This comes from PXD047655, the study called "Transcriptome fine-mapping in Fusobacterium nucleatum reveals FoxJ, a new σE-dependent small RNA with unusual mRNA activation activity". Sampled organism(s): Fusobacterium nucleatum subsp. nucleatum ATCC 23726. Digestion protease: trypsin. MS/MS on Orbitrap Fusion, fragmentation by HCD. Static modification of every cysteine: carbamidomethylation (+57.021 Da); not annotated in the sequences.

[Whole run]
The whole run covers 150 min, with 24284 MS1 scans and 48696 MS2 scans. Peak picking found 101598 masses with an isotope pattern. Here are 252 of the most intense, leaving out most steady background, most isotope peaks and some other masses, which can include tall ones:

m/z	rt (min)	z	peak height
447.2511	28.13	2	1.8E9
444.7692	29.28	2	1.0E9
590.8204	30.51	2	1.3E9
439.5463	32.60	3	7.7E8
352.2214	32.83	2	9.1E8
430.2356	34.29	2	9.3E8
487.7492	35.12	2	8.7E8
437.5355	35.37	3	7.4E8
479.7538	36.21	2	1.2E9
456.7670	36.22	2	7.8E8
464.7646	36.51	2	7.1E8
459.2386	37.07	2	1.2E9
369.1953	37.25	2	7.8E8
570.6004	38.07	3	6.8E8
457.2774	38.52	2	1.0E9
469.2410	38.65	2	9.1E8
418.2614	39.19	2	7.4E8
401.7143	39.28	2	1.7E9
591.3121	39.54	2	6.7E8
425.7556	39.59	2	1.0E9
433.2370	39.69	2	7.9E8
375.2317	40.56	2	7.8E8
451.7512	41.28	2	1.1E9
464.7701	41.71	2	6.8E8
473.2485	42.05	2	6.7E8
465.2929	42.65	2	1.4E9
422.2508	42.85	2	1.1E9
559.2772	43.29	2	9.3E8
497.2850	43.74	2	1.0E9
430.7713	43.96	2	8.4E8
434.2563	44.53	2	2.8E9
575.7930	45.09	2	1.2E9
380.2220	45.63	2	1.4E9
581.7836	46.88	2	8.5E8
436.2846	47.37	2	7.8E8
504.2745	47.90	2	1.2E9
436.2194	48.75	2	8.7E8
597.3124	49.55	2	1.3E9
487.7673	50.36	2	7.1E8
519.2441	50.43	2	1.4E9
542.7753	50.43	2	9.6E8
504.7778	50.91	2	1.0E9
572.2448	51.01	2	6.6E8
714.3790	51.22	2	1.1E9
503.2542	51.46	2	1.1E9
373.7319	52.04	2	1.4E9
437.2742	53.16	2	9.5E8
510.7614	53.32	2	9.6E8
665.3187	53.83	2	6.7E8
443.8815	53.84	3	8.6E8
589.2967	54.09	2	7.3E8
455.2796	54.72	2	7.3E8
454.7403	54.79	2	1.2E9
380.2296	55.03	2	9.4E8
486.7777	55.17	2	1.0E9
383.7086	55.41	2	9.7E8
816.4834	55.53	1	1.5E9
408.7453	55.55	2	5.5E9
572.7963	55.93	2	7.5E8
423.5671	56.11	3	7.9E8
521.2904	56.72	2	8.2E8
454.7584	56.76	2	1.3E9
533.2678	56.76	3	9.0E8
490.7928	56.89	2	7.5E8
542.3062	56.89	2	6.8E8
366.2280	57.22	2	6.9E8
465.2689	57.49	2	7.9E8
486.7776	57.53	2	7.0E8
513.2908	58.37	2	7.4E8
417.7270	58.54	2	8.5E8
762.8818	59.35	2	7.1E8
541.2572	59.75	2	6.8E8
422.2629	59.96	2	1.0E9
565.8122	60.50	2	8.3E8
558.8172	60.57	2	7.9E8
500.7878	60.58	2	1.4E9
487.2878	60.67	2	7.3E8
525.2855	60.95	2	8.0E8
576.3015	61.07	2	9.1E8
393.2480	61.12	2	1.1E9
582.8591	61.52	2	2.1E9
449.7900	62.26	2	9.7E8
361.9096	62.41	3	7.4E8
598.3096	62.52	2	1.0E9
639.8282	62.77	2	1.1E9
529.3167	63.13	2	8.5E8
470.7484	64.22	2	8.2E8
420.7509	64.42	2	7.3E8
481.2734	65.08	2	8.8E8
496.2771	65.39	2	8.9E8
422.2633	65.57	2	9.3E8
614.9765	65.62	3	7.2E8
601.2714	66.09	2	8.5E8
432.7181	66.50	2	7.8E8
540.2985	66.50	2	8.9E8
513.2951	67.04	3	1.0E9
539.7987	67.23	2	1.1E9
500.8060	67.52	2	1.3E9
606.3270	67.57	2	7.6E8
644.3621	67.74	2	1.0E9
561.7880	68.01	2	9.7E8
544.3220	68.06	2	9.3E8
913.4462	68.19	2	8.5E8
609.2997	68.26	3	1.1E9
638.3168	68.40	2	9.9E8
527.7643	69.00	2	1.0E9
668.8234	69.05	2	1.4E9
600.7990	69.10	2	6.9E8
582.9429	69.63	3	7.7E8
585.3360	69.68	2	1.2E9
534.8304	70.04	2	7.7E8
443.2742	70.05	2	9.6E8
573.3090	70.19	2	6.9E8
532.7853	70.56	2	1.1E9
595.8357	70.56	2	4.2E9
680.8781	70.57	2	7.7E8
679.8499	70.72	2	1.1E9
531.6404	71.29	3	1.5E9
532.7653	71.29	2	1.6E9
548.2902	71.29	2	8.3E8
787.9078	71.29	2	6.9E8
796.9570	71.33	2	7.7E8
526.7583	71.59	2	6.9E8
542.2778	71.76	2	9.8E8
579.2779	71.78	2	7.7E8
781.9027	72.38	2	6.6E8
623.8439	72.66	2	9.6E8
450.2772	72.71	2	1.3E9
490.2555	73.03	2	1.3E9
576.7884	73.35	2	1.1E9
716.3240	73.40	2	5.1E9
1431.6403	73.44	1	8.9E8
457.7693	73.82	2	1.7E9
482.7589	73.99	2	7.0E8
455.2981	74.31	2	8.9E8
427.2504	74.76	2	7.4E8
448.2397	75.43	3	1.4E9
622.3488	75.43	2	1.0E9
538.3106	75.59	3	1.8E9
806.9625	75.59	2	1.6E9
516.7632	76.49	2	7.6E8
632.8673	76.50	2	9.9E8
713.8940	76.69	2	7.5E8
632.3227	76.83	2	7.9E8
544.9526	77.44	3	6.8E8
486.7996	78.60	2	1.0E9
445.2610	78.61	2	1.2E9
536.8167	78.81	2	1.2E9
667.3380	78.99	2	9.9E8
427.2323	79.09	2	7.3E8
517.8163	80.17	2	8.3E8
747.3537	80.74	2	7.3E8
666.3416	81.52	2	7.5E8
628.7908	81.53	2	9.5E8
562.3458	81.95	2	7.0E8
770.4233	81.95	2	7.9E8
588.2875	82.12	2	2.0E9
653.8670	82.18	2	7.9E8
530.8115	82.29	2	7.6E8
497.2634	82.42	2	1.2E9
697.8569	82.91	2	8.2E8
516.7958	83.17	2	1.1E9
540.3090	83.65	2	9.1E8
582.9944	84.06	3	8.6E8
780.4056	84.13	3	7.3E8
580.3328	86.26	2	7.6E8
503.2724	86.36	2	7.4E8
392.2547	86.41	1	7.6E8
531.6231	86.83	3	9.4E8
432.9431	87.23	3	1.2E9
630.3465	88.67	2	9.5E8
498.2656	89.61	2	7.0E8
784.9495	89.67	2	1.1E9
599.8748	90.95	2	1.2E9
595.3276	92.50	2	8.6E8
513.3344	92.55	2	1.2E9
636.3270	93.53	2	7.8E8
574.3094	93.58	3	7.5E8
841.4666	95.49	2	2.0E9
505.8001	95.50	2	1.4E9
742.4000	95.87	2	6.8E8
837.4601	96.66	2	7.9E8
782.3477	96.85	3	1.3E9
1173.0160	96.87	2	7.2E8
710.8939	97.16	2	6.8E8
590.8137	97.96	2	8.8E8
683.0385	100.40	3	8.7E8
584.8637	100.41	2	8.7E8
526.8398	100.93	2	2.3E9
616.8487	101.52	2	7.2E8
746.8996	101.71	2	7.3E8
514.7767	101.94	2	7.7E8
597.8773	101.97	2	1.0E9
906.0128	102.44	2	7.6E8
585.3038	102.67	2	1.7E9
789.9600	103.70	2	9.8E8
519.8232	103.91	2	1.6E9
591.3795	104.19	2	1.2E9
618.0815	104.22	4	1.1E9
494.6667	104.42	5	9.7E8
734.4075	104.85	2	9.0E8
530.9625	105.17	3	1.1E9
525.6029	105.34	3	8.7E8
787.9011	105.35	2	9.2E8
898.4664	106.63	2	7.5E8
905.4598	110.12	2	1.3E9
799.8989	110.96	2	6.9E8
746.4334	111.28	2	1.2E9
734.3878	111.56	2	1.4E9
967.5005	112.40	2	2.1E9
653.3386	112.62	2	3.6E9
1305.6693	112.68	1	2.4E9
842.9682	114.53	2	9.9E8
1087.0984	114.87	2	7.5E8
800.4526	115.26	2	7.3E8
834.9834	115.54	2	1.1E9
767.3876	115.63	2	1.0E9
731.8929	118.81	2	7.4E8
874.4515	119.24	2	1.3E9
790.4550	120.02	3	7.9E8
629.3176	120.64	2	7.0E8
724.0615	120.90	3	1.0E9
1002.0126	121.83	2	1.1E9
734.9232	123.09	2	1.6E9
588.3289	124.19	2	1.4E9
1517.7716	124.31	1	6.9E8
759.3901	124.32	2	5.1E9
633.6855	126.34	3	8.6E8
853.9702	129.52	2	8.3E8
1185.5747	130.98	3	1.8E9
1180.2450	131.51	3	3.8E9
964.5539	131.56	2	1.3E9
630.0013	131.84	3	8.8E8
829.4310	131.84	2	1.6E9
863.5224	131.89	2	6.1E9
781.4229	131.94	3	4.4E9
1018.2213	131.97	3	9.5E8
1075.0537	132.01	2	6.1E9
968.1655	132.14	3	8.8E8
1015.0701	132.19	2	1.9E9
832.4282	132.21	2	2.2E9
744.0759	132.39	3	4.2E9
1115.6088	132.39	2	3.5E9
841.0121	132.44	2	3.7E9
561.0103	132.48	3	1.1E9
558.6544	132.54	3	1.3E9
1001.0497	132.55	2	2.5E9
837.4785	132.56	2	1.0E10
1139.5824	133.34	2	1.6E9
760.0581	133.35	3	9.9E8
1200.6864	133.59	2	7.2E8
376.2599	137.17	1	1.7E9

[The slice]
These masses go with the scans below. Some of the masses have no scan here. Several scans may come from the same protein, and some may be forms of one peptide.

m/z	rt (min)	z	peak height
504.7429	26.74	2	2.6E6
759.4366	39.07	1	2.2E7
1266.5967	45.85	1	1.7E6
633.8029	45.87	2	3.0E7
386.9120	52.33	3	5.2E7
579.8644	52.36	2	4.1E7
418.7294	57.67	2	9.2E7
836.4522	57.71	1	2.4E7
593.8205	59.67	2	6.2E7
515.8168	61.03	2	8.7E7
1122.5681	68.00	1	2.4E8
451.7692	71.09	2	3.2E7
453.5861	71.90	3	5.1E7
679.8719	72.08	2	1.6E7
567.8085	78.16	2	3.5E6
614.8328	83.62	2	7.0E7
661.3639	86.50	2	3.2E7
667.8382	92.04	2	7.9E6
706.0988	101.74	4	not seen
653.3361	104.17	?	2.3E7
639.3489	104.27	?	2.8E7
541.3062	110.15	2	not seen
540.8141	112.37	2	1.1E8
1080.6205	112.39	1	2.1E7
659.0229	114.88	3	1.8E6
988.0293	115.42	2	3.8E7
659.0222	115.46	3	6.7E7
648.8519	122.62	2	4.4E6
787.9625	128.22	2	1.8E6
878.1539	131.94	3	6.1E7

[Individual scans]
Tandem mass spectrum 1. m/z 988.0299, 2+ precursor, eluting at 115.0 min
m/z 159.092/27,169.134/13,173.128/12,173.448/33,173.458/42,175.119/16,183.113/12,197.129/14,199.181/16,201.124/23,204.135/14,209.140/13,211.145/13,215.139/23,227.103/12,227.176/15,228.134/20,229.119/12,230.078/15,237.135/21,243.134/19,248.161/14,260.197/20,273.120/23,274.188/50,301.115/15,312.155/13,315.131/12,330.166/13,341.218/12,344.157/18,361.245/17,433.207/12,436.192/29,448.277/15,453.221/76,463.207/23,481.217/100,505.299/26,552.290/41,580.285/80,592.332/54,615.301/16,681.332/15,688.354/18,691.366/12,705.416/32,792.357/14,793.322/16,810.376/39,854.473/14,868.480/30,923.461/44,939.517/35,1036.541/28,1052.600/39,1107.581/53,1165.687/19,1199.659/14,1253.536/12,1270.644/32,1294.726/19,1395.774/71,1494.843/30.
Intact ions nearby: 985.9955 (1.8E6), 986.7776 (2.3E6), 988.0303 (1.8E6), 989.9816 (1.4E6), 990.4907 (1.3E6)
Top candidate: TGNAHVTEILAYLSGSTLK
Match confidence: high, 99%
Protein: Ribosome hibernation promoting factor (raiA, D5RD85)
Fragment ions: {"int(VT-CO)": 173.128, "int(VT-H2O)": 183.113, "int(TL-H2O)": 197.129, "int(IL-CO)": 199.181, "int(VT)": 201.124, "int(HV-CO)": 209.140, "int(TL)": 215.139, "int(IL)": 227.176, "int(HV)": 237.135, "int(EI)": 243.134, "y2": 260.197, "b3": 273.120, "int(VTE-H2O)": 312.155, "int(VTE)": 330.166, "b4": 344.157, "y3": 361.245, "y4": 448.277, "a5": 453.221, "b5-H2O": 463.207, "b5": 481.217, "y5": 505.299, "a6": 552.290, "b6": 580.285, "y6": 592.332, "b7": 681.332, "y7": 705.416, "b8": 810.376, "y8": 868.480, "b9": 923.461, "y9": 939.517, "b10": 1036.541, "y10": 1052.600, "b11": 1107.581, "y11": 1165.687, "b12": 1270.644, "y12": 1294.726, "y13": 1395.774, "y14": 1494.843}

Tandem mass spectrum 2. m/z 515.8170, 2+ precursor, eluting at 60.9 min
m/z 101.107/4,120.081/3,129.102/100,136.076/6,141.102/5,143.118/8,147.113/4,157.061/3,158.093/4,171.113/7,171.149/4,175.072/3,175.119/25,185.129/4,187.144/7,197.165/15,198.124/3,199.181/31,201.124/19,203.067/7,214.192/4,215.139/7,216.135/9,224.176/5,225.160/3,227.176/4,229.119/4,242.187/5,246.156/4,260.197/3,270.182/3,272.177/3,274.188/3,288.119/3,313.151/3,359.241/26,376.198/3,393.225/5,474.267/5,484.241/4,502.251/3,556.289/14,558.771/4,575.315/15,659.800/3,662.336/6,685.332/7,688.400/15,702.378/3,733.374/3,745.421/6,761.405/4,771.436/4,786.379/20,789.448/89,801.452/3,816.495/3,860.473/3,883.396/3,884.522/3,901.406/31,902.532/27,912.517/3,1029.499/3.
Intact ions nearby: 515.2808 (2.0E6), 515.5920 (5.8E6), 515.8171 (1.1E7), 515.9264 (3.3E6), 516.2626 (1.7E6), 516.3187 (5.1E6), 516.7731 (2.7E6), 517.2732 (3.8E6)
Top candidate: KITLTDAIR
Match confidence: high, 99%
Protein: Ribosome hibernation promoting factor (raiA, D5RD85)
Fragment ions: {"a1": 101.107, "y1-NH3": 158.093, "y1": 175.119, "a2": 214.192, "b2-H2O": 224.176, "b2-NH3": 225.160, "b2": 242.187, "b5-H2O++": 270.182, "int(TDA)": 288.119, "y3": 359.241, "y4": 474.267, "y5": 575.315, "y6": 688.400, "y7-H2O": 771.436, "y7": 789.448, "y8-H2O": 884.522, "y8": 902.532}
Probable second peptide in the scan: LISDSKDTEYFAR [z=3] - b2 227.176, y2 246.156, y3 393.225, y4 556.289, y5 685.332, y6 786.379, y7 901.406, y8 1029.499

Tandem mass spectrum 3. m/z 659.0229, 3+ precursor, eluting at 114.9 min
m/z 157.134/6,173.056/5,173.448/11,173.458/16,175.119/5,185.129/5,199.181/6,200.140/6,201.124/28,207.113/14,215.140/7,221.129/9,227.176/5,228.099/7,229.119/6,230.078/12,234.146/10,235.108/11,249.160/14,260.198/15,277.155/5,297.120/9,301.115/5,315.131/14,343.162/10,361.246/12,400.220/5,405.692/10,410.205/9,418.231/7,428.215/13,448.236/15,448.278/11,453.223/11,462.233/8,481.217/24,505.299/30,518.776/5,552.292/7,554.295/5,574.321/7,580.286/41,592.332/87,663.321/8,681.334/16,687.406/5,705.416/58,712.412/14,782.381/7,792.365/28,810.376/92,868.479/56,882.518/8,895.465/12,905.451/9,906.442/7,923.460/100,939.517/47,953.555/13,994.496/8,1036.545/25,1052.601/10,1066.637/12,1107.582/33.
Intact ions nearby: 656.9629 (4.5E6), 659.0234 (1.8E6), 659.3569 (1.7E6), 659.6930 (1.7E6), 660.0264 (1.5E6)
The same neutral mass as scan 1, in a different charge state and at about the same time. Shared peaks include scan 1's y3, y4, y5, y6, y7, y8, y9 and y10.
Top candidate: TGNAHVTEILAYLSGSTLK
Match confidence: high, 99%
Protein: Ribosome hibernation promoting factor (raiA, D5RD85)
Fragment ions: {"int(LA-CO)": 157.134, "int(LA)": 185.129, "int(IL-CO)": 199.181, "int(VT)": 201.124, "int(AY-CO)": 207.113, "int(TL)": 215.140, "int(IL)": 227.176, "int(AY)": 235.108, "int(YL-CO)": 249.160, "y2": 260.198, "int(YL)": 277.155, "y3": 361.246, "b8++": 405.692, "y4": 448.278, "a5": 453.223, "b9++": 462.233, "b5": 481.217, "y5": 505.299, "b10++": 518.776, "a6": 552.292, "b11++": 554.295, "y6-H2O": 574.321, "b6": 580.286, "y6": 592.332, "b7-H2O": 663.321, "b7": 681.334, "y7-H2O": 687.406, "y7": 705.416, "a8": 782.381, "b8-H2O": 792.365, "b8": 810.376, "y8": 868.479, "a9": 895.465, "b9-H2O": 905.451, "b9-NH3": 906.442, "b9": 923.460, "y9": 939.517, "b10": 1036.545, "y10": 1052.601, "b11": 1107.582}
Probable second peptide in the scan: DLNIAEAALLAGIPNRPTK [z=3] - b2 229.119, b3 343.162, y6 712.412, y8 882.518, y9 953.555, y10 1066.637

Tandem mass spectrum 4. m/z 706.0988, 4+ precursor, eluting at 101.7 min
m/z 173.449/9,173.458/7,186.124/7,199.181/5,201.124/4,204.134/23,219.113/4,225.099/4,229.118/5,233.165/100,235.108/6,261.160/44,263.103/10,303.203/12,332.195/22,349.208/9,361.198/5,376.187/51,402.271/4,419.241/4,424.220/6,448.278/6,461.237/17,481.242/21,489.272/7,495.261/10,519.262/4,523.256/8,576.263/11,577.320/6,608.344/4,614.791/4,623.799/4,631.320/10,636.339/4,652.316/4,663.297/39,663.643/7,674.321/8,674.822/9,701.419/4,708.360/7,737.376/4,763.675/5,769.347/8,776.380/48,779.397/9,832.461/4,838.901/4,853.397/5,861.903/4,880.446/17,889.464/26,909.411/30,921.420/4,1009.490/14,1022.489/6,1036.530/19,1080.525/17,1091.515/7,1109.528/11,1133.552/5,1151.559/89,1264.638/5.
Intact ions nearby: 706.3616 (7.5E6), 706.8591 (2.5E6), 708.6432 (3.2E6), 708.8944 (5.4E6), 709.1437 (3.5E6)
Top candidate: none found

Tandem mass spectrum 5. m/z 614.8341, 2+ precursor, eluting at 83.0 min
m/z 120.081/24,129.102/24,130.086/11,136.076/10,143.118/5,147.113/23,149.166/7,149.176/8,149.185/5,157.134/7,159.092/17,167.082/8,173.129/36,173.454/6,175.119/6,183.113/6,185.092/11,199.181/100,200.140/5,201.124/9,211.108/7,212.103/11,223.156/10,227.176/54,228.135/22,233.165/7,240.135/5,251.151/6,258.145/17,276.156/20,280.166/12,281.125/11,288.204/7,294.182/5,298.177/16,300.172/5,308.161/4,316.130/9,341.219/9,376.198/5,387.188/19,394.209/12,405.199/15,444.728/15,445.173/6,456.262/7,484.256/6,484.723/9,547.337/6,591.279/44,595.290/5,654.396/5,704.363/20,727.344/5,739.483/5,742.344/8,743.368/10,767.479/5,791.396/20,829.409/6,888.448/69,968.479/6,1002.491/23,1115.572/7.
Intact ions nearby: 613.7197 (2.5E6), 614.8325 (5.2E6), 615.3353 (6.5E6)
Top candidate: ILNPSLWEEK
Match confidence: high, 99%
Protein: Oxidoreductase, aldo/keto reductase family protein (HMPREF0397_1947, D5RFG2)
Fragment ions: {"y1-H2O": 129.102, "y1-NH3": 130.086, "y1": 147.113, "imm. W": 159.092, "int(PS-H2O)": 167.082, "int(SL-CO)": 173.129, "int(SL-H2O)": 183.113, "int(PS)": 185.092, "a2": 199.181, "int(LN-CO)": 200.140, "int(SL)": 201.124, "int(NP)": 212.103, "b2": 227.176, "int(LN)": 228.135, "y2-H2O": 258.145, "y2": 276.156, "int(PSL-H2O)": 280.166, "int(PSL)": 298.177, "int(LW)": 300.172, "int(WE)": 316.130, "b3": 341.219, "y3-H2O": 387.188, "y3": 405.199, "y7++": 444.728, "int(WEE)": 445.173, "int(PSLW)": 484.256, "y4": 591.279, "y5": 704.363, "int(PSLWEE)": 742.344, "y6": 791.396, "y7": 888.448, "y8": 1002.491, "y9": 1115.572}

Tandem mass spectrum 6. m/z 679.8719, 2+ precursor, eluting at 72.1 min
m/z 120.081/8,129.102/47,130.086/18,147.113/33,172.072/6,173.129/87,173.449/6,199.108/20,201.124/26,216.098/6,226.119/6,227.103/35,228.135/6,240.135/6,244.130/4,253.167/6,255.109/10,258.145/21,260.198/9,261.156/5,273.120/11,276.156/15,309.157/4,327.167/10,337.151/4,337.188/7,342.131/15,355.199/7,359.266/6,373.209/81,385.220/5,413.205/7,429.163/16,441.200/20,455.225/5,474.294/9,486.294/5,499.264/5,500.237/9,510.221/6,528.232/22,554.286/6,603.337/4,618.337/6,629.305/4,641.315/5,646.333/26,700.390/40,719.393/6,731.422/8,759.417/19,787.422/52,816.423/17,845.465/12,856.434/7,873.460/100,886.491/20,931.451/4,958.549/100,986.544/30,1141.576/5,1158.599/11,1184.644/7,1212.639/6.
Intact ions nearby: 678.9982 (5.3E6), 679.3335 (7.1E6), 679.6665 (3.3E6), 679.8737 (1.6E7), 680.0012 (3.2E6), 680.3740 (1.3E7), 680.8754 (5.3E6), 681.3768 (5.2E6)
Top candidate: LRDNFINIPEK
Match confidence: fairly high, 90%
Protein: Oxidoreductase, aldo/keto reductase family protein (HMPREF0397_1947, D5RFG2)
Fragment ions: {"imm. F": 120.081, "y1-H2O": 129.102, "y1-NH3": 130.086, "y1": 147.113, "b2-NH3": 253.167, "y2-H2O": 258.145, "y2": 276.156, "y3-H2O": 355.199, "y3": 373.209, "b3": 385.220, "y4": 486.294, "b4": 499.264, "a5": 618.337, "b5-NH3": 629.305, "b5": 646.333, "a6": 731.422, "b6": 759.417, "a7": 845.465, "b7-NH3": 856.434, "b7": 873.460, "a8": 958.549, "b8": 986.544, "a10": 1184.644, "b10": 1212.639}
Probable second peptide in the scan: SLGNTVSPEDVIK [z=2] - b2 201.124, y2 260.198, y3 359.266, y4 474.294, y5 603.337, y6 700.390, y7 787.422, y8 886.491, y11 1158.599

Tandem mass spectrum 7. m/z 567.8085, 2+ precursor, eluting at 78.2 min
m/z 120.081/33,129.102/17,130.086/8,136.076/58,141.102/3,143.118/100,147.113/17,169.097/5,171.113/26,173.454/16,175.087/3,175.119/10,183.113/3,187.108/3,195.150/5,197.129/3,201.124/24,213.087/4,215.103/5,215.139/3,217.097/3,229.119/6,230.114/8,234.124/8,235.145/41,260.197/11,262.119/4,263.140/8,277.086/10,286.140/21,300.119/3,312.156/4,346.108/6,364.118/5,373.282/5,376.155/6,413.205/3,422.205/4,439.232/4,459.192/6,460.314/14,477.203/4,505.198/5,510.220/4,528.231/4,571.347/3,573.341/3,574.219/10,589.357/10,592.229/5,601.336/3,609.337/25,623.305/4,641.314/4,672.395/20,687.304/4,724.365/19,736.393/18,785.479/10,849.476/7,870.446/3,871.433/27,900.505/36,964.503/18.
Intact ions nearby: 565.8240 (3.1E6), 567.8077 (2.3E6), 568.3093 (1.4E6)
Top candidate: AVDIM[+15.9949]ESLLK
Match confidence: high, 99%
Protein: Ribosome hibernation promoting factor (raiA, D5RD85)
Fragment ions: {"y1-H2O": 129.102, "y1-NH3": 130.086, "a2": 143.118, "y1": 147.113, "b2": 171.113, "y2": 260.197, "b3": 286.140, "int(M[+15.9949]ES-H2O)": 346.108, "int(M[+15.9949]ES)": 364.118, "y3": 373.282, "int(DIM[+15.9949])": 376.155, "y4": 460.314, "int(IM[+15.9949]ES)": 477.203, "int(DIM[+15.9949]E)": 505.198, "y5-H2O": 571.347, "y5": 589.357, "y6-CH4SO": 672.395, "y6": 736.393, "y7-CH4SO": 785.479, "y7": 849.476, "y8-CH4SO": 900.505, "y8": 964.503}

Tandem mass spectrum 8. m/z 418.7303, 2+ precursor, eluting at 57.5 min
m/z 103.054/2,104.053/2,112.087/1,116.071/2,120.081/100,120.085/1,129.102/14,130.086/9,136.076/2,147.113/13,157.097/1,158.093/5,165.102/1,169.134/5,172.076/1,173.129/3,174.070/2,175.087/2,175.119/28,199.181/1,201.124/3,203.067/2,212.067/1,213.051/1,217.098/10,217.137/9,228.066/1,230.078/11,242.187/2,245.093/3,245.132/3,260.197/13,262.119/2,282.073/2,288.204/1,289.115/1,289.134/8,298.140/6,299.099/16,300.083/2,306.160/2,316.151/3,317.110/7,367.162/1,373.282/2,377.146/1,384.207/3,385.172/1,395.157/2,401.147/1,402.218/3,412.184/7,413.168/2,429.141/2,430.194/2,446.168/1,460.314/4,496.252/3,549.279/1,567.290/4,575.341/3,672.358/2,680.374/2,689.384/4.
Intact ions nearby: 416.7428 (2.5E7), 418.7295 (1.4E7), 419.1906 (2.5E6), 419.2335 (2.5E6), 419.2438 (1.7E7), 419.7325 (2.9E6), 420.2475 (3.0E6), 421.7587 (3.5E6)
Top candidate: FNDSIIK
Match confidence: high, 98%
Protein: Ribosome hibernation promoting factor (raiA, D5RD85)
Fragment ions: {"imm. F": 120.081, "y1-H2O": 129.102, "y1-NH3": 130.086, "y1": 147.113, "int(SI-CO)": 173.129, "int(SI)": 201.124, "int(DS)": 203.067, "int(ND)": 230.078, "y2-H2O": 242.187, "b2-NH3": 245.093, "y2": 260.197, "b2": 262.119, "int(DSI-H2O)": 298.140, "int(NDS-H2O)": 299.099, "int(DSI)": 316.151, "int(NDS)": 317.110, "y3": 373.282, "b3": 377.146, "int(NDSI)": 430.194, "b4-H2O": 446.168, "y4": 460.314, "y5": 575.341, "y6-NH3": 672.358, "y6": 689.384}

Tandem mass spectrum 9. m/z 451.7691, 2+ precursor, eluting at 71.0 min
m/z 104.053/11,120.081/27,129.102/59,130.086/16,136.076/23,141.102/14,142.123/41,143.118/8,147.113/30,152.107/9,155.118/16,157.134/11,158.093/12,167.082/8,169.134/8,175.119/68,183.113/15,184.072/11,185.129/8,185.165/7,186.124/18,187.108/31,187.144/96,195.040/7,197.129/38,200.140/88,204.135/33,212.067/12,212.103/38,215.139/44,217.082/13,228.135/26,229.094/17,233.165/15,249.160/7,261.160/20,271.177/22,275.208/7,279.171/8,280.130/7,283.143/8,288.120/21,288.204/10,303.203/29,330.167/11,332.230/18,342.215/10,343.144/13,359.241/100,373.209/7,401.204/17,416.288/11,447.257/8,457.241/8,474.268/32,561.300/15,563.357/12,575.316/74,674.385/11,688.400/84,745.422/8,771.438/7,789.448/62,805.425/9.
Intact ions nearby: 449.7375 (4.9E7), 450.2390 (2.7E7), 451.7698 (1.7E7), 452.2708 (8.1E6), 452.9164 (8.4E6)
Compared with scan 2, this peptide measures about 128.10 Da lighter. Shared peaks include that scan's y1, y3, y4, y5, y6 and y7.
Top candidate: ITLTDAIR
Match confidence: high, 99%
Protein: Ribosome hibernation promoting factor (raiA, D5RD85)
Fragment ions: {"int(AI-CO)": 157.134, "y1-NH3": 158.093, "y1": 175.119, "int(AI)": 185.129, "a2": 187.144, "b2-H2O": 197.129, "b2": 215.139, "int(TD)": 217.082, "y2-NH3": 271.177, "int(TDA)": 288.120, "y2": 288.204, "int(LTD)": 330.167, "y3-NH3": 342.215, "y3": 359.241, "int(LTDA)": 401.204, "y4-NH3": 457.241, "y4": 474.268, "y5": 575.316, "y6": 688.400, "y7-H2O": 771.438, "y7": 789.448}

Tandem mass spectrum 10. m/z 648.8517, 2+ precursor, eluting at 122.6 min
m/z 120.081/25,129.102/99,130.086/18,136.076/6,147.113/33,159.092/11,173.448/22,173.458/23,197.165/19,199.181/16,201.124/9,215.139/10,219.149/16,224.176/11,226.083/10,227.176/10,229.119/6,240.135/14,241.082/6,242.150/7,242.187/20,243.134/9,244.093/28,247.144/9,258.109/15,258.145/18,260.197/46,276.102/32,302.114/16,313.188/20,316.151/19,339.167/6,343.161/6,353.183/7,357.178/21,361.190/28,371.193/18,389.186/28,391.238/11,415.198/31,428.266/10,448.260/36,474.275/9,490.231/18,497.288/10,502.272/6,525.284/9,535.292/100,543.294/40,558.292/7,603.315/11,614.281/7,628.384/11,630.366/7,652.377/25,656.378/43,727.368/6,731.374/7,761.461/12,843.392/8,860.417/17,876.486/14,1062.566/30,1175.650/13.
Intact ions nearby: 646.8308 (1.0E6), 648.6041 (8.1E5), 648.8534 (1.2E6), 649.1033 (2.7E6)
Top candidate: unidentified

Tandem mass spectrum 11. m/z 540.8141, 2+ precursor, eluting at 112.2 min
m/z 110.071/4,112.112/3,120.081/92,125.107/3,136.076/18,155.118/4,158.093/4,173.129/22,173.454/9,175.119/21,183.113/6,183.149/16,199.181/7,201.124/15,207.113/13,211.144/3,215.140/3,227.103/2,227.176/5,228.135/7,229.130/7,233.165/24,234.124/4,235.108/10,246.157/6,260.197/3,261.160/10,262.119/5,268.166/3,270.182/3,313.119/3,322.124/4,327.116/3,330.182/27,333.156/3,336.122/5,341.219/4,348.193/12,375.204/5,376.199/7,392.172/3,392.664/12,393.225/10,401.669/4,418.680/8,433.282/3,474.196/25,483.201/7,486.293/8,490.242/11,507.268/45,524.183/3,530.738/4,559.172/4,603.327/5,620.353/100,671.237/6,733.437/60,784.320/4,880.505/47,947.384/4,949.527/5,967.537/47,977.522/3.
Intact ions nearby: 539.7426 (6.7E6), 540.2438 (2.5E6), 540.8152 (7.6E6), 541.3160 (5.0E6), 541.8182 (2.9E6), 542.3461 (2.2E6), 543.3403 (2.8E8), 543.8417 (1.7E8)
Top candidate: LSFLLNFAR
Match confidence: high, 99%
Protein: Oxidoreductase, aldo/keto reductase family protein (HMPREF0397_1947, D5RFG2)
Fragment ions: {"imm. F": 120.081, "y1-NH3": 158.093, "a2": 173.129, "y1": 175.119, "b2-H2O": 183.113, "int(LL-CO)": 199.181, "b2": 201.124, "int(SF-CO)": 207.113, "int(LL)": 227.176, "int(LN)": 228.135, "y2-NH3": 229.130, "int(FL-CO)": 233.165, "int(NF-CO)": 234.124, "int(SF)": 235.108, "y2": 246.157, "int(FL)": 261.160, "int(NF)": 262.119, "b3-H2O": 330.182, "int(NFA)": 333.156, "int(LLN)": 341.219, "b3": 348.193, "int(LNF)": 375.204, "y3-NH3": 376.199, "y3": 393.225, "y4-NH3": 490.242, "y4": 507.268, "y5-NH3": 603.327, "y5": 620.353, "y6": 733.437, "y7": 880.505, "y8-H2O": 949.527, "y8": 967.537}

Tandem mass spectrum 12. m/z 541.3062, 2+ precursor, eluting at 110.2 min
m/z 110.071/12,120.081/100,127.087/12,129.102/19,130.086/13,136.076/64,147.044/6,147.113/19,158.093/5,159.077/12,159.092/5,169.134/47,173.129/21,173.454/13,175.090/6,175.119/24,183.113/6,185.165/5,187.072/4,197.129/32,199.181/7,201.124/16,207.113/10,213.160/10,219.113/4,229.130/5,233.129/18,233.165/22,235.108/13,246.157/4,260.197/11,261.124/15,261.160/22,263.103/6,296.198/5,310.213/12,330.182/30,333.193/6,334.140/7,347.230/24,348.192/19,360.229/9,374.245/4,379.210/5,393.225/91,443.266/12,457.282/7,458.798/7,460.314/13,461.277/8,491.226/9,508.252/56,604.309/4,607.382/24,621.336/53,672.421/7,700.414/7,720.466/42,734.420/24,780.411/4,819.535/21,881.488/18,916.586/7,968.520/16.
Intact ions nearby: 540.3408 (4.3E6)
Compared with scan 11, this peptide measures about 0.98 Da heavier. Recurring here: scan 11's b2, b3, y1, y2 and y3. Shifted by that mass: that scan's y4 to 508.252, y5 to 621.336, y6 to 734.420, y7 to 881.488, y8 to 968.520.
Top candidate: LSFLLN[+0.9840]FAR
Match confidence: high, 99%
Protein: Oxidoreductase, aldo/keto reductase family protein (HMPREF0397_1947, D5RFG2)
Fragment ions: {"imm. F": 120.081, "y1-NH3": 158.093, "a2": 173.129, "y1": 175.119, "b2-H2O": 183.113, "b2": 201.124, "int(SF-CO)": 207.113, "int(FA)": 219.113, "y2-NH3": 229.130, "int(FL-CO)": 233.165, "int(SF)": 235.108, "y2": 246.157, "int(FL)": 261.160, "int(N[+0.9840]F)": 263.103, "b3-H2O": 330.182, "int(N[+0.9840]FA)": 334.140, "b3": 348.192, "int(FLL)": 374.245, "y3": 393.225, "b4-H2O": 443.266, "b4": 461.277, "y4-NH3": 491.226, "y4": 508.252, "y5-NH3": 604.309, "y5": 621.336, "y6": 734.420, "y7": 881.488, "y8": 968.520}

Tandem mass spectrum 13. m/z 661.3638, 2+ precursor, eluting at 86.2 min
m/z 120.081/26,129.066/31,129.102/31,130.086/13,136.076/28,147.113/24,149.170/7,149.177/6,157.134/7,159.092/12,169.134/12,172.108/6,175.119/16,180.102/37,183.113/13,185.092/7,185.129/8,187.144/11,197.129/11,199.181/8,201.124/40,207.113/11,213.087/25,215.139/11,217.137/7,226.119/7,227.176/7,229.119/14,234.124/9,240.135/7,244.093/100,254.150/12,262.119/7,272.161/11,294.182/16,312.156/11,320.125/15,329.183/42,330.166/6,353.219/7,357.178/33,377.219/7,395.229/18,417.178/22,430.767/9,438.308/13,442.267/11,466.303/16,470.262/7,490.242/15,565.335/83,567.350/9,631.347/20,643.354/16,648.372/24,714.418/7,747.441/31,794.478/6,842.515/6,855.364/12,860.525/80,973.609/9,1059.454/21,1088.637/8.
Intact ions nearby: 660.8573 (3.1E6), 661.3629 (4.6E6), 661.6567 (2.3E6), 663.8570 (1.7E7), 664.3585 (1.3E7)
Top candidate: no peptide assigned

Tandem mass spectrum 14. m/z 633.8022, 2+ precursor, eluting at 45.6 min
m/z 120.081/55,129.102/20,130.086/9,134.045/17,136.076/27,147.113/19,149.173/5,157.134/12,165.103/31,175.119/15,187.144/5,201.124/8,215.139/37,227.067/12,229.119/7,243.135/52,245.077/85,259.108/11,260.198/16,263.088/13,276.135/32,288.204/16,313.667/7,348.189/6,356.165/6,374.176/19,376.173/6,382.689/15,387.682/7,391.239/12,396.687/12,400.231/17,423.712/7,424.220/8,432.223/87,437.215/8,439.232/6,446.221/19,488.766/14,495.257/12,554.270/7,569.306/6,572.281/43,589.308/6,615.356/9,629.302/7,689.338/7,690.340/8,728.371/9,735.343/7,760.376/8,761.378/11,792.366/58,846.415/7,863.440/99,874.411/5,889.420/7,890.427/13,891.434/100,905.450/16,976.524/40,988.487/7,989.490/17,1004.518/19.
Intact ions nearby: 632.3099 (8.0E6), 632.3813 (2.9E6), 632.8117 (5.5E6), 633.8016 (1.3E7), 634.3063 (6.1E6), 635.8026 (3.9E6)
Top candidate: RKDGDYGVIED
Match confidence: high, 99%
Protein: Ribosome hibernation promoting factor (raiA, D5RD85)
Fragment ions: {"y1": 134.045, "imm. Y": 136.076, "y2-H2O": 245.077, "y2": 263.088, "y3": 376.173, "b7-H2O++": 387.682, "b7++": 396.687, "b3": 400.231, "b8-H2O++": 437.215, "b8++": 446.221, "b5-H2O": 554.270, "b5": 572.281, "b6": 735.343, "b7": 792.366, "a8": 863.440, "b8-NH3": 874.411, "b8": 891.434, "a9": 976.524, "b9": 1004.518}
Probable second peptide in the scan: FQVEAGHAGGYK [z=2] - y1 147.113, b2 276.135, y4 424.220, y5 495.257, y7 689.338, y8 760.376, y9 889.420, y10 988.487

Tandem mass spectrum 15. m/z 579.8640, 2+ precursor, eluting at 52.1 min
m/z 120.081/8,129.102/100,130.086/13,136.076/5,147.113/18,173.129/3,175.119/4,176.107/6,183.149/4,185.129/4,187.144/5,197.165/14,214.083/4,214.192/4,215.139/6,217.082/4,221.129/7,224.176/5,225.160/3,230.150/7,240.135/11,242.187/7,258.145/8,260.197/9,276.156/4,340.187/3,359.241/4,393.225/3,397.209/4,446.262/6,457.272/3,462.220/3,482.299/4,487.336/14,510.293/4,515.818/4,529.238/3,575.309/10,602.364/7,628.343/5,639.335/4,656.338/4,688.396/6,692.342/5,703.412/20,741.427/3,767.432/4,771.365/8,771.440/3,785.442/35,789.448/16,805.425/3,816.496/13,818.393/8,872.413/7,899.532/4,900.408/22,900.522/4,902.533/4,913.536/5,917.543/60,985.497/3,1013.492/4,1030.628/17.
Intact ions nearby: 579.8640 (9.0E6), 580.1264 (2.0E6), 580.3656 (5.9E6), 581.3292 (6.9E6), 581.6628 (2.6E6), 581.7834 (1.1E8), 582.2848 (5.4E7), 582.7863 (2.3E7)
Compared with scan 2, the neutral mass is about 128.09 Da heavier. Shared peaks include scan 2's b2. Shifted by that mass: scan 2's y3 to 487.336 (y4 here), y4 to 602.364 (y5 here), y5 to 703.412 (y6 here), y6 to 816.496 (y7 here), y7 to 917.543 (y8 here).
Top candidate: KITLTDAIRK
Match confidence: high, 99%
Protein: Ribosome hibernation promoting factor (raiA, D5RD85)
Fragment ions: {"y1-H2O": 129.102, "y1-NH3": 130.086, "y1": 147.113, "a2": 214.192, "b2-H2O": 224.176, "b2-NH3": 225.160, "b2": 242.187, "y4": 487.336, "y9++": 515.818, "y5": 602.364, "y6": 703.412, "y7": 816.496, "y8-H2O": 899.532, "y8-NH3": 900.522, "y8": 917.543, "y9": 1030.628}

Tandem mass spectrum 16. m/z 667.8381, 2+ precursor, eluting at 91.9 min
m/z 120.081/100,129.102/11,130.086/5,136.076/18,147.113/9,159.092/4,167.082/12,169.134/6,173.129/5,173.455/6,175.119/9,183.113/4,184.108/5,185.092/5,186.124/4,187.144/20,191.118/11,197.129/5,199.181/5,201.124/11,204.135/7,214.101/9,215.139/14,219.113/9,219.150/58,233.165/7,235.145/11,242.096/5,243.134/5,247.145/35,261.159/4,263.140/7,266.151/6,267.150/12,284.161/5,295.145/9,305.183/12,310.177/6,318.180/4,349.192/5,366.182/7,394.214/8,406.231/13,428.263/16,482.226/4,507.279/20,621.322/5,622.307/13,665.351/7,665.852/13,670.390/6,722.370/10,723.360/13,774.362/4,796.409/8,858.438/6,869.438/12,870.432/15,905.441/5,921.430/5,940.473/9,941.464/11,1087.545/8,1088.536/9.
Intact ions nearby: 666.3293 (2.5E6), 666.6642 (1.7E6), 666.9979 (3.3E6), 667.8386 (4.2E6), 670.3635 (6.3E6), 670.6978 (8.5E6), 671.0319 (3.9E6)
Top candidate: VFFAFTN[+0.9840]TTTGK
Match confidence: fairly high, 85%
Other contenders: VFFAFTNTTTGK picked at isotope +1, very low, 10%
The 1 Da shift has two readings: isotope or deamidation.
Protein: Ribosome hibernation promoting factor (raiA, D5RD85)
Fragment ions (best match): {"imm. F": 120.081, "y1-H2O": 129.102, "y1-NH3": 130.086, "y1": 147.113, "y2-H2O": 186.124, "int(FA-CO)": 191.118, "y2": 204.135, "int(FA)": 219.113, "a2": 219.150, "b2": 247.145, "int(FF-CO)": 267.150, "int(FF)": 295.145, "y3": 305.183, "int(FFA)": 366.182, "b3": 394.214, "y4": 406.231, "y5": 507.279, "y6": 622.307, "y7": 723.360, "y9": 941.464, "y10": 1088.536}

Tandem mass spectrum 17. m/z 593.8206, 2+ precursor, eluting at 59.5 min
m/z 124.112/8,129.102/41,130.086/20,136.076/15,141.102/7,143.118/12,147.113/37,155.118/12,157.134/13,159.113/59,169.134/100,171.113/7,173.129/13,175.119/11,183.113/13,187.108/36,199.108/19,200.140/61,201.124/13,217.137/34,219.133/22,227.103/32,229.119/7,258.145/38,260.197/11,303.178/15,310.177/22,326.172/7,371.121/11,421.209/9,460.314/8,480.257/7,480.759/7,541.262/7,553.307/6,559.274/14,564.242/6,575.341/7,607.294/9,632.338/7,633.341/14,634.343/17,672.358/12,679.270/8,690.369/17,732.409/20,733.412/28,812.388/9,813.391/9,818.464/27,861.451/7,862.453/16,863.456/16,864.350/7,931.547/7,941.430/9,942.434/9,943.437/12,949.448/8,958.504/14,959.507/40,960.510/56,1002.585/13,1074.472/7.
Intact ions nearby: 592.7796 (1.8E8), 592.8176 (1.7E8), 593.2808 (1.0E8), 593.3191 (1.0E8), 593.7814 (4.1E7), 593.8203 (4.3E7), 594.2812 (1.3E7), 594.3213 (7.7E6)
Top candidate: [-17.0265]-QKLNITETEK
Match confidence: very low, 35%
Protein: DUF3427 domain-containing protein (DNF10_09880, A0A323TTB0), if the peptide is right
Fragment ions: {"y1-H2O": 129.102, "y1-NH3": 130.086, "y1": 147.113, "y2-H2O": 258.145, "y5": 607.294}

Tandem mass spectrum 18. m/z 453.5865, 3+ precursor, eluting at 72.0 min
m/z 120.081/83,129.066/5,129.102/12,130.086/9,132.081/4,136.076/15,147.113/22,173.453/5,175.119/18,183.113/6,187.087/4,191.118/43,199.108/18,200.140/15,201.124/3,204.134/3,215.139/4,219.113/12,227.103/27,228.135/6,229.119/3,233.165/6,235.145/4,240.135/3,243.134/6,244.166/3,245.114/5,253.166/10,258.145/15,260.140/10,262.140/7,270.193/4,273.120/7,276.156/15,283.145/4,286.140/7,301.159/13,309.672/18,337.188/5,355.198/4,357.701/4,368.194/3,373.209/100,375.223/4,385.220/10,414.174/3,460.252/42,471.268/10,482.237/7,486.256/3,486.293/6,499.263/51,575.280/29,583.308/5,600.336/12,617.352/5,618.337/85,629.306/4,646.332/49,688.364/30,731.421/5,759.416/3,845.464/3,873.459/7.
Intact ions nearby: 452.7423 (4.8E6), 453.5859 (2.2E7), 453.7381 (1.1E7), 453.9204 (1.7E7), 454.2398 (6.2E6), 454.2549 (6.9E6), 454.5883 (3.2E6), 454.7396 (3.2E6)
Same neutral mass as scan 6, in a different charge state and at about the same time. The peaks in common include that scan's b4, b5, b6, b7, y1, y2, y3 and y4.
Top candidate: LRDNFINIPEK
Match confidence: high, 99%
Protein: Oxidoreductase, aldo/keto reductase family protein (HMPREF0397_1947, D5RFG2)
Fragment ions: {"imm. F": 120.081, "y1-H2O": 129.102, "y1-NH3": 130.086, "y1": 147.113, "int(PE-CO)": 199.108, "int(IN-CO)": 200.140, "int(PE)": 227.103, "int(IN)": 228.135, "b2-NH3": 253.166, "y2-H2O": 258.145, "b2": 270.193, "y2": 276.156, "y3-H2O": 355.198, "b3-NH3": 368.194, "y3": 373.209, "b3": 385.220, "a4": 471.268, "b4-NH3": 482.237, "y4": 486.293, "b4": 499.263, "y5-NH3": 583.308, "y5": 600.336, "a5": 618.337, "b5-NH3": 629.306, "b5": 646.332, "a6": 731.421, "b6": 759.416, "a7": 845.464, "b7": 873.459}

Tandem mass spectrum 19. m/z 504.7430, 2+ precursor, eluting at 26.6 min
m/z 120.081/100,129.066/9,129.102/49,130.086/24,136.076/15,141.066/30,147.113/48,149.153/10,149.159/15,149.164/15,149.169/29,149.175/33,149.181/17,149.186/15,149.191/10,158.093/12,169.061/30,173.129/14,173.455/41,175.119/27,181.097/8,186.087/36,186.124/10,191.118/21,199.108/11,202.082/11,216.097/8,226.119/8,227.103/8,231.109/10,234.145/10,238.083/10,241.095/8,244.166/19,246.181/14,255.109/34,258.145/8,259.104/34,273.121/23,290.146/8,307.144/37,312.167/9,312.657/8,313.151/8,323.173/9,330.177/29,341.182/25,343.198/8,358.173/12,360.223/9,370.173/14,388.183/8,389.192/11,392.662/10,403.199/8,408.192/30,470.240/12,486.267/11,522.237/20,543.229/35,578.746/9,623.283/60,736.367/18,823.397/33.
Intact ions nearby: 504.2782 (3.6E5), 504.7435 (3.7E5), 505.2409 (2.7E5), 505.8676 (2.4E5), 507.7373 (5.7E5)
Top candidate: ANSLTNTCK
Match confidence: high, 99%
Protein: Lipoprotein (HMPREF0397_1052, D5RCW7)
Fragment ions: {"y1-H2O": 129.102, "y1-NH3": 130.086, "y1": 147.113, "a2": 158.093, "b2-NH3": 169.061, "b2": 186.087, "b3-H2O": 255.109, "b3": 273.121, "y2": 307.144, "y7-H2O++": 403.199, "y3": 408.192, "y4": 522.237, "y5": 623.283, "y6": 736.367, "y7": 823.397}

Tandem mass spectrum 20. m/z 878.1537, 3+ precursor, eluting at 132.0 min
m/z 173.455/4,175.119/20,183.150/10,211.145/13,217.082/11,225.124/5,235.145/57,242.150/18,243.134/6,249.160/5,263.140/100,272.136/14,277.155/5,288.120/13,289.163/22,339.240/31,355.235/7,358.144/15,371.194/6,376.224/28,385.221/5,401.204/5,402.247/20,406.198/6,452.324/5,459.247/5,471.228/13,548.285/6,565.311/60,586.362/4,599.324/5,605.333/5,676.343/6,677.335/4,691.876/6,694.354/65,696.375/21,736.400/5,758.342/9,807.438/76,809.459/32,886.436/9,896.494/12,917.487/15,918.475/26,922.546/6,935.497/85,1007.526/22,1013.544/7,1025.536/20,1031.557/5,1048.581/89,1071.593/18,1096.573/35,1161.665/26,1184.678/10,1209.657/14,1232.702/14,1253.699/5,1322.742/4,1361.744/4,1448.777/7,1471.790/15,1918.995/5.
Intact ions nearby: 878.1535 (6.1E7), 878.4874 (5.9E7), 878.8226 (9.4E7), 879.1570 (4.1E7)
Top candidate: VYLPLKPMEISEAILQLEYLNR
Match confidence: high, 99%
Protein: Ribosome hibernation promoting factor (raiA, D5RD85)
Fragment ions: {"y1": 175.119, "int(LP-CO)": 183.150, "int(LP)": 211.145, "int(SE)": 217.082, "int(EI-H2O)": 225.124, "a2": 235.145, "int(LQ)": 242.150, "int(EI)": 243.134, "int(YL-CO)": 249.160, "b2": 263.140, "y2-NH3": 272.136, "int(YL)": 277.155, "int(SEA)": 288.120, "y2": 289.163, "int(PLK)": 339.240, "int(ILQ)": 355.235, "int(PME)": 358.144, "int(QLE)": 371.194, "b3": 376.224, "y3-NH3": 385.221, "int(ISEA)": 401.204, "y3": 402.247, "int(LEY)": 406.198, "int(LPLK)": 452.324, "y7-H2O++": 459.247, "int(PMEI)": 471.228, "y4-NH3": 548.285, "y4": 565.311, "b5": 586.362, "y5-H2O": 676.343, "b12-H2O++": 691.876, "y5": 694.354, "int(PLKPME)": 696.375, "b13++": 736.400, "y6": 807.438, "y7-H2O": 917.487, "y7-NH3": 918.475, "y7": 935.497, "y8-NH3": 1031.557, "y8": 1048.581, "b9": 1071.593, "y9": 1161.665, "b10": 1184.678, "y10": 1232.702, "b11-H2O": 1253.699, "y11": 1361.744, "y12": 1448.777, "b13": 1471.790, "y16": 1918.995}

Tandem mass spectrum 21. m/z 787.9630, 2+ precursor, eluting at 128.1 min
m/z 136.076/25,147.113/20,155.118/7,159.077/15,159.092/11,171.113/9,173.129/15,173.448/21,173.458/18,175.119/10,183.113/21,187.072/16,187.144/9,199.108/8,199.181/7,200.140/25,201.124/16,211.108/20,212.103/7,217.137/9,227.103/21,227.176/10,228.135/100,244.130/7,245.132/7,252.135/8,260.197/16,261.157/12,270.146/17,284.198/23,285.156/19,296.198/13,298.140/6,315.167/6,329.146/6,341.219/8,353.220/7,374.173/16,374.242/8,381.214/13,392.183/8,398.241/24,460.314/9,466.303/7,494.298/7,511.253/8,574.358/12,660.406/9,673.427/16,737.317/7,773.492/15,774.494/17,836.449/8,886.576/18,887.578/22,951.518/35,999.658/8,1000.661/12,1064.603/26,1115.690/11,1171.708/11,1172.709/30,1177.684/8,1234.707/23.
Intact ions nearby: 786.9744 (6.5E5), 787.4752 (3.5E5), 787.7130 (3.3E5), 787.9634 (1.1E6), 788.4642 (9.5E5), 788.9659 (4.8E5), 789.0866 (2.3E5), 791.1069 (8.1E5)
Top candidate: INIGLLYDVNSILK
Match confidence: high, 99%
Protein: Ribonuclease, Rne/Rng family (rng, D5RC71)
Fragment ions: {"imm. Y": 136.076, "y1": 147.113, "int(IG)": 171.113, "int(SI-CO)": 173.129, "int(SI-H2O)": 183.113, "int(LL-CO)": 199.181, "a2": 200.140, "int(SI)": 201.124, "b2-NH3": 211.108, "int(LL)": 227.176, "b2": 228.135, "y2": 260.197, "int(IGL)": 284.198, "int(NIG)": 285.156, "int(NSI)": 315.167, "int(DVN)": 329.146, "b3": 341.219, "b4-NH3": 381.214, "int(LYD)": 392.183, "b4": 398.241, "y4": 460.314, "b5-NH3": 494.298, "y5": 574.358, "y6": 673.427, "y8": 951.518, "y9": 1064.603, "y10": 1177.684, "y11": 1234.707}

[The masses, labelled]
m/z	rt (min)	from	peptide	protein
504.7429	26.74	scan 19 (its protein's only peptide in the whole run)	ANSLTNTCK	Lipoprotein (D5RCW7) (rests on one peptide)
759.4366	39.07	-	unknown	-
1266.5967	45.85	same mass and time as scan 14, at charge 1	RKDGDYGVIED	raiA
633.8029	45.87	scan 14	RKDGDYGVIED	raiA
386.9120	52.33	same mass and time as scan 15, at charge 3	KITLTDAIRK	raiA
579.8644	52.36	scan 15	KITLTDAIRK	raiA
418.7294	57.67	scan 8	FNDSIIK	raiA
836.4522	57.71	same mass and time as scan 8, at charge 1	FNDSIIK	raiA
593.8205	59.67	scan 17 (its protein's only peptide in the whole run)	[-17.0265]-QKLNITETEK (only a guess)	DUF3427 domain-containing protein (A0A323TTB0), if the peptide is right (rests on one peptide)
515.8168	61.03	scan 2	KITLTDAIR	raiA
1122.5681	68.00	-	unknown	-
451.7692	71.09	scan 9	ITLTDAIR	raiA
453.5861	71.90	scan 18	LRDNFINIPEK	Oxidoreductase, aldo/keto reductase family protein (D5RFG2)
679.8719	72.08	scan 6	LRDNFINIPEK	Oxidoreductase, aldo/keto reductase family protein (D5RFG2)
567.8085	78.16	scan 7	AVDIM[+15.9949]ESLLK	raiA
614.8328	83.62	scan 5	ILNPSLWEEK	Oxidoreductase, aldo/keto reductase family protein (D5RFG2)
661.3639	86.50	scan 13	unknown	-
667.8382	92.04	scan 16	VFFAFTN[+0.9840]TTTGK	raiA
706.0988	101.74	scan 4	unknown	-
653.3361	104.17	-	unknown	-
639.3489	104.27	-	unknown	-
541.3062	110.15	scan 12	LSFLLN[+0.9840]FAR	Oxidoreductase, aldo/keto reductase family protein (D5RFG2)
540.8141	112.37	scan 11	LSFLLNFAR	Oxidoreductase, aldo/keto reductase family protein (D5RFG2)
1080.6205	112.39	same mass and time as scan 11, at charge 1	LSFLLNFAR	Oxidoreductase, aldo/keto reductase family protein (D5RFG2)
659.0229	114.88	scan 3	TGNAHVTEILAYLSGSTLK	raiA
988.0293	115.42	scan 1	TGNAHVTEILAYLSGSTLK	raiA
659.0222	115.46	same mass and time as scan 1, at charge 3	TGNAHVTEILAYLSGSTLK	raiA
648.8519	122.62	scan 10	unknown	-
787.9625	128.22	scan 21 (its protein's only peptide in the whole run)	INIGLLYDVNSILK	rng (rests on one peptide)
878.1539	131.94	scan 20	VYLPLKPMEISEAILQLEYLNR	raiA

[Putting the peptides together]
- Scans 1, 2, 3, 7, 8, 9, 14, 15, 16 and 20: 9 peptides of Ribosome hibernation promoting factor (raiA, D5RD85). These scans cover residues 9-18, 30-36, 48-66, 81-90, 131-164 and 171-181 of its 181 residues.
- Scans 5, 6, 11, 12 and 18: 3 peptides of Oxidoreductase, aldo/keto reductase family protein (HMPREF0397_1947, D5RFG2). These scans cover residues 224-232 and 270-290 of its 290 residues.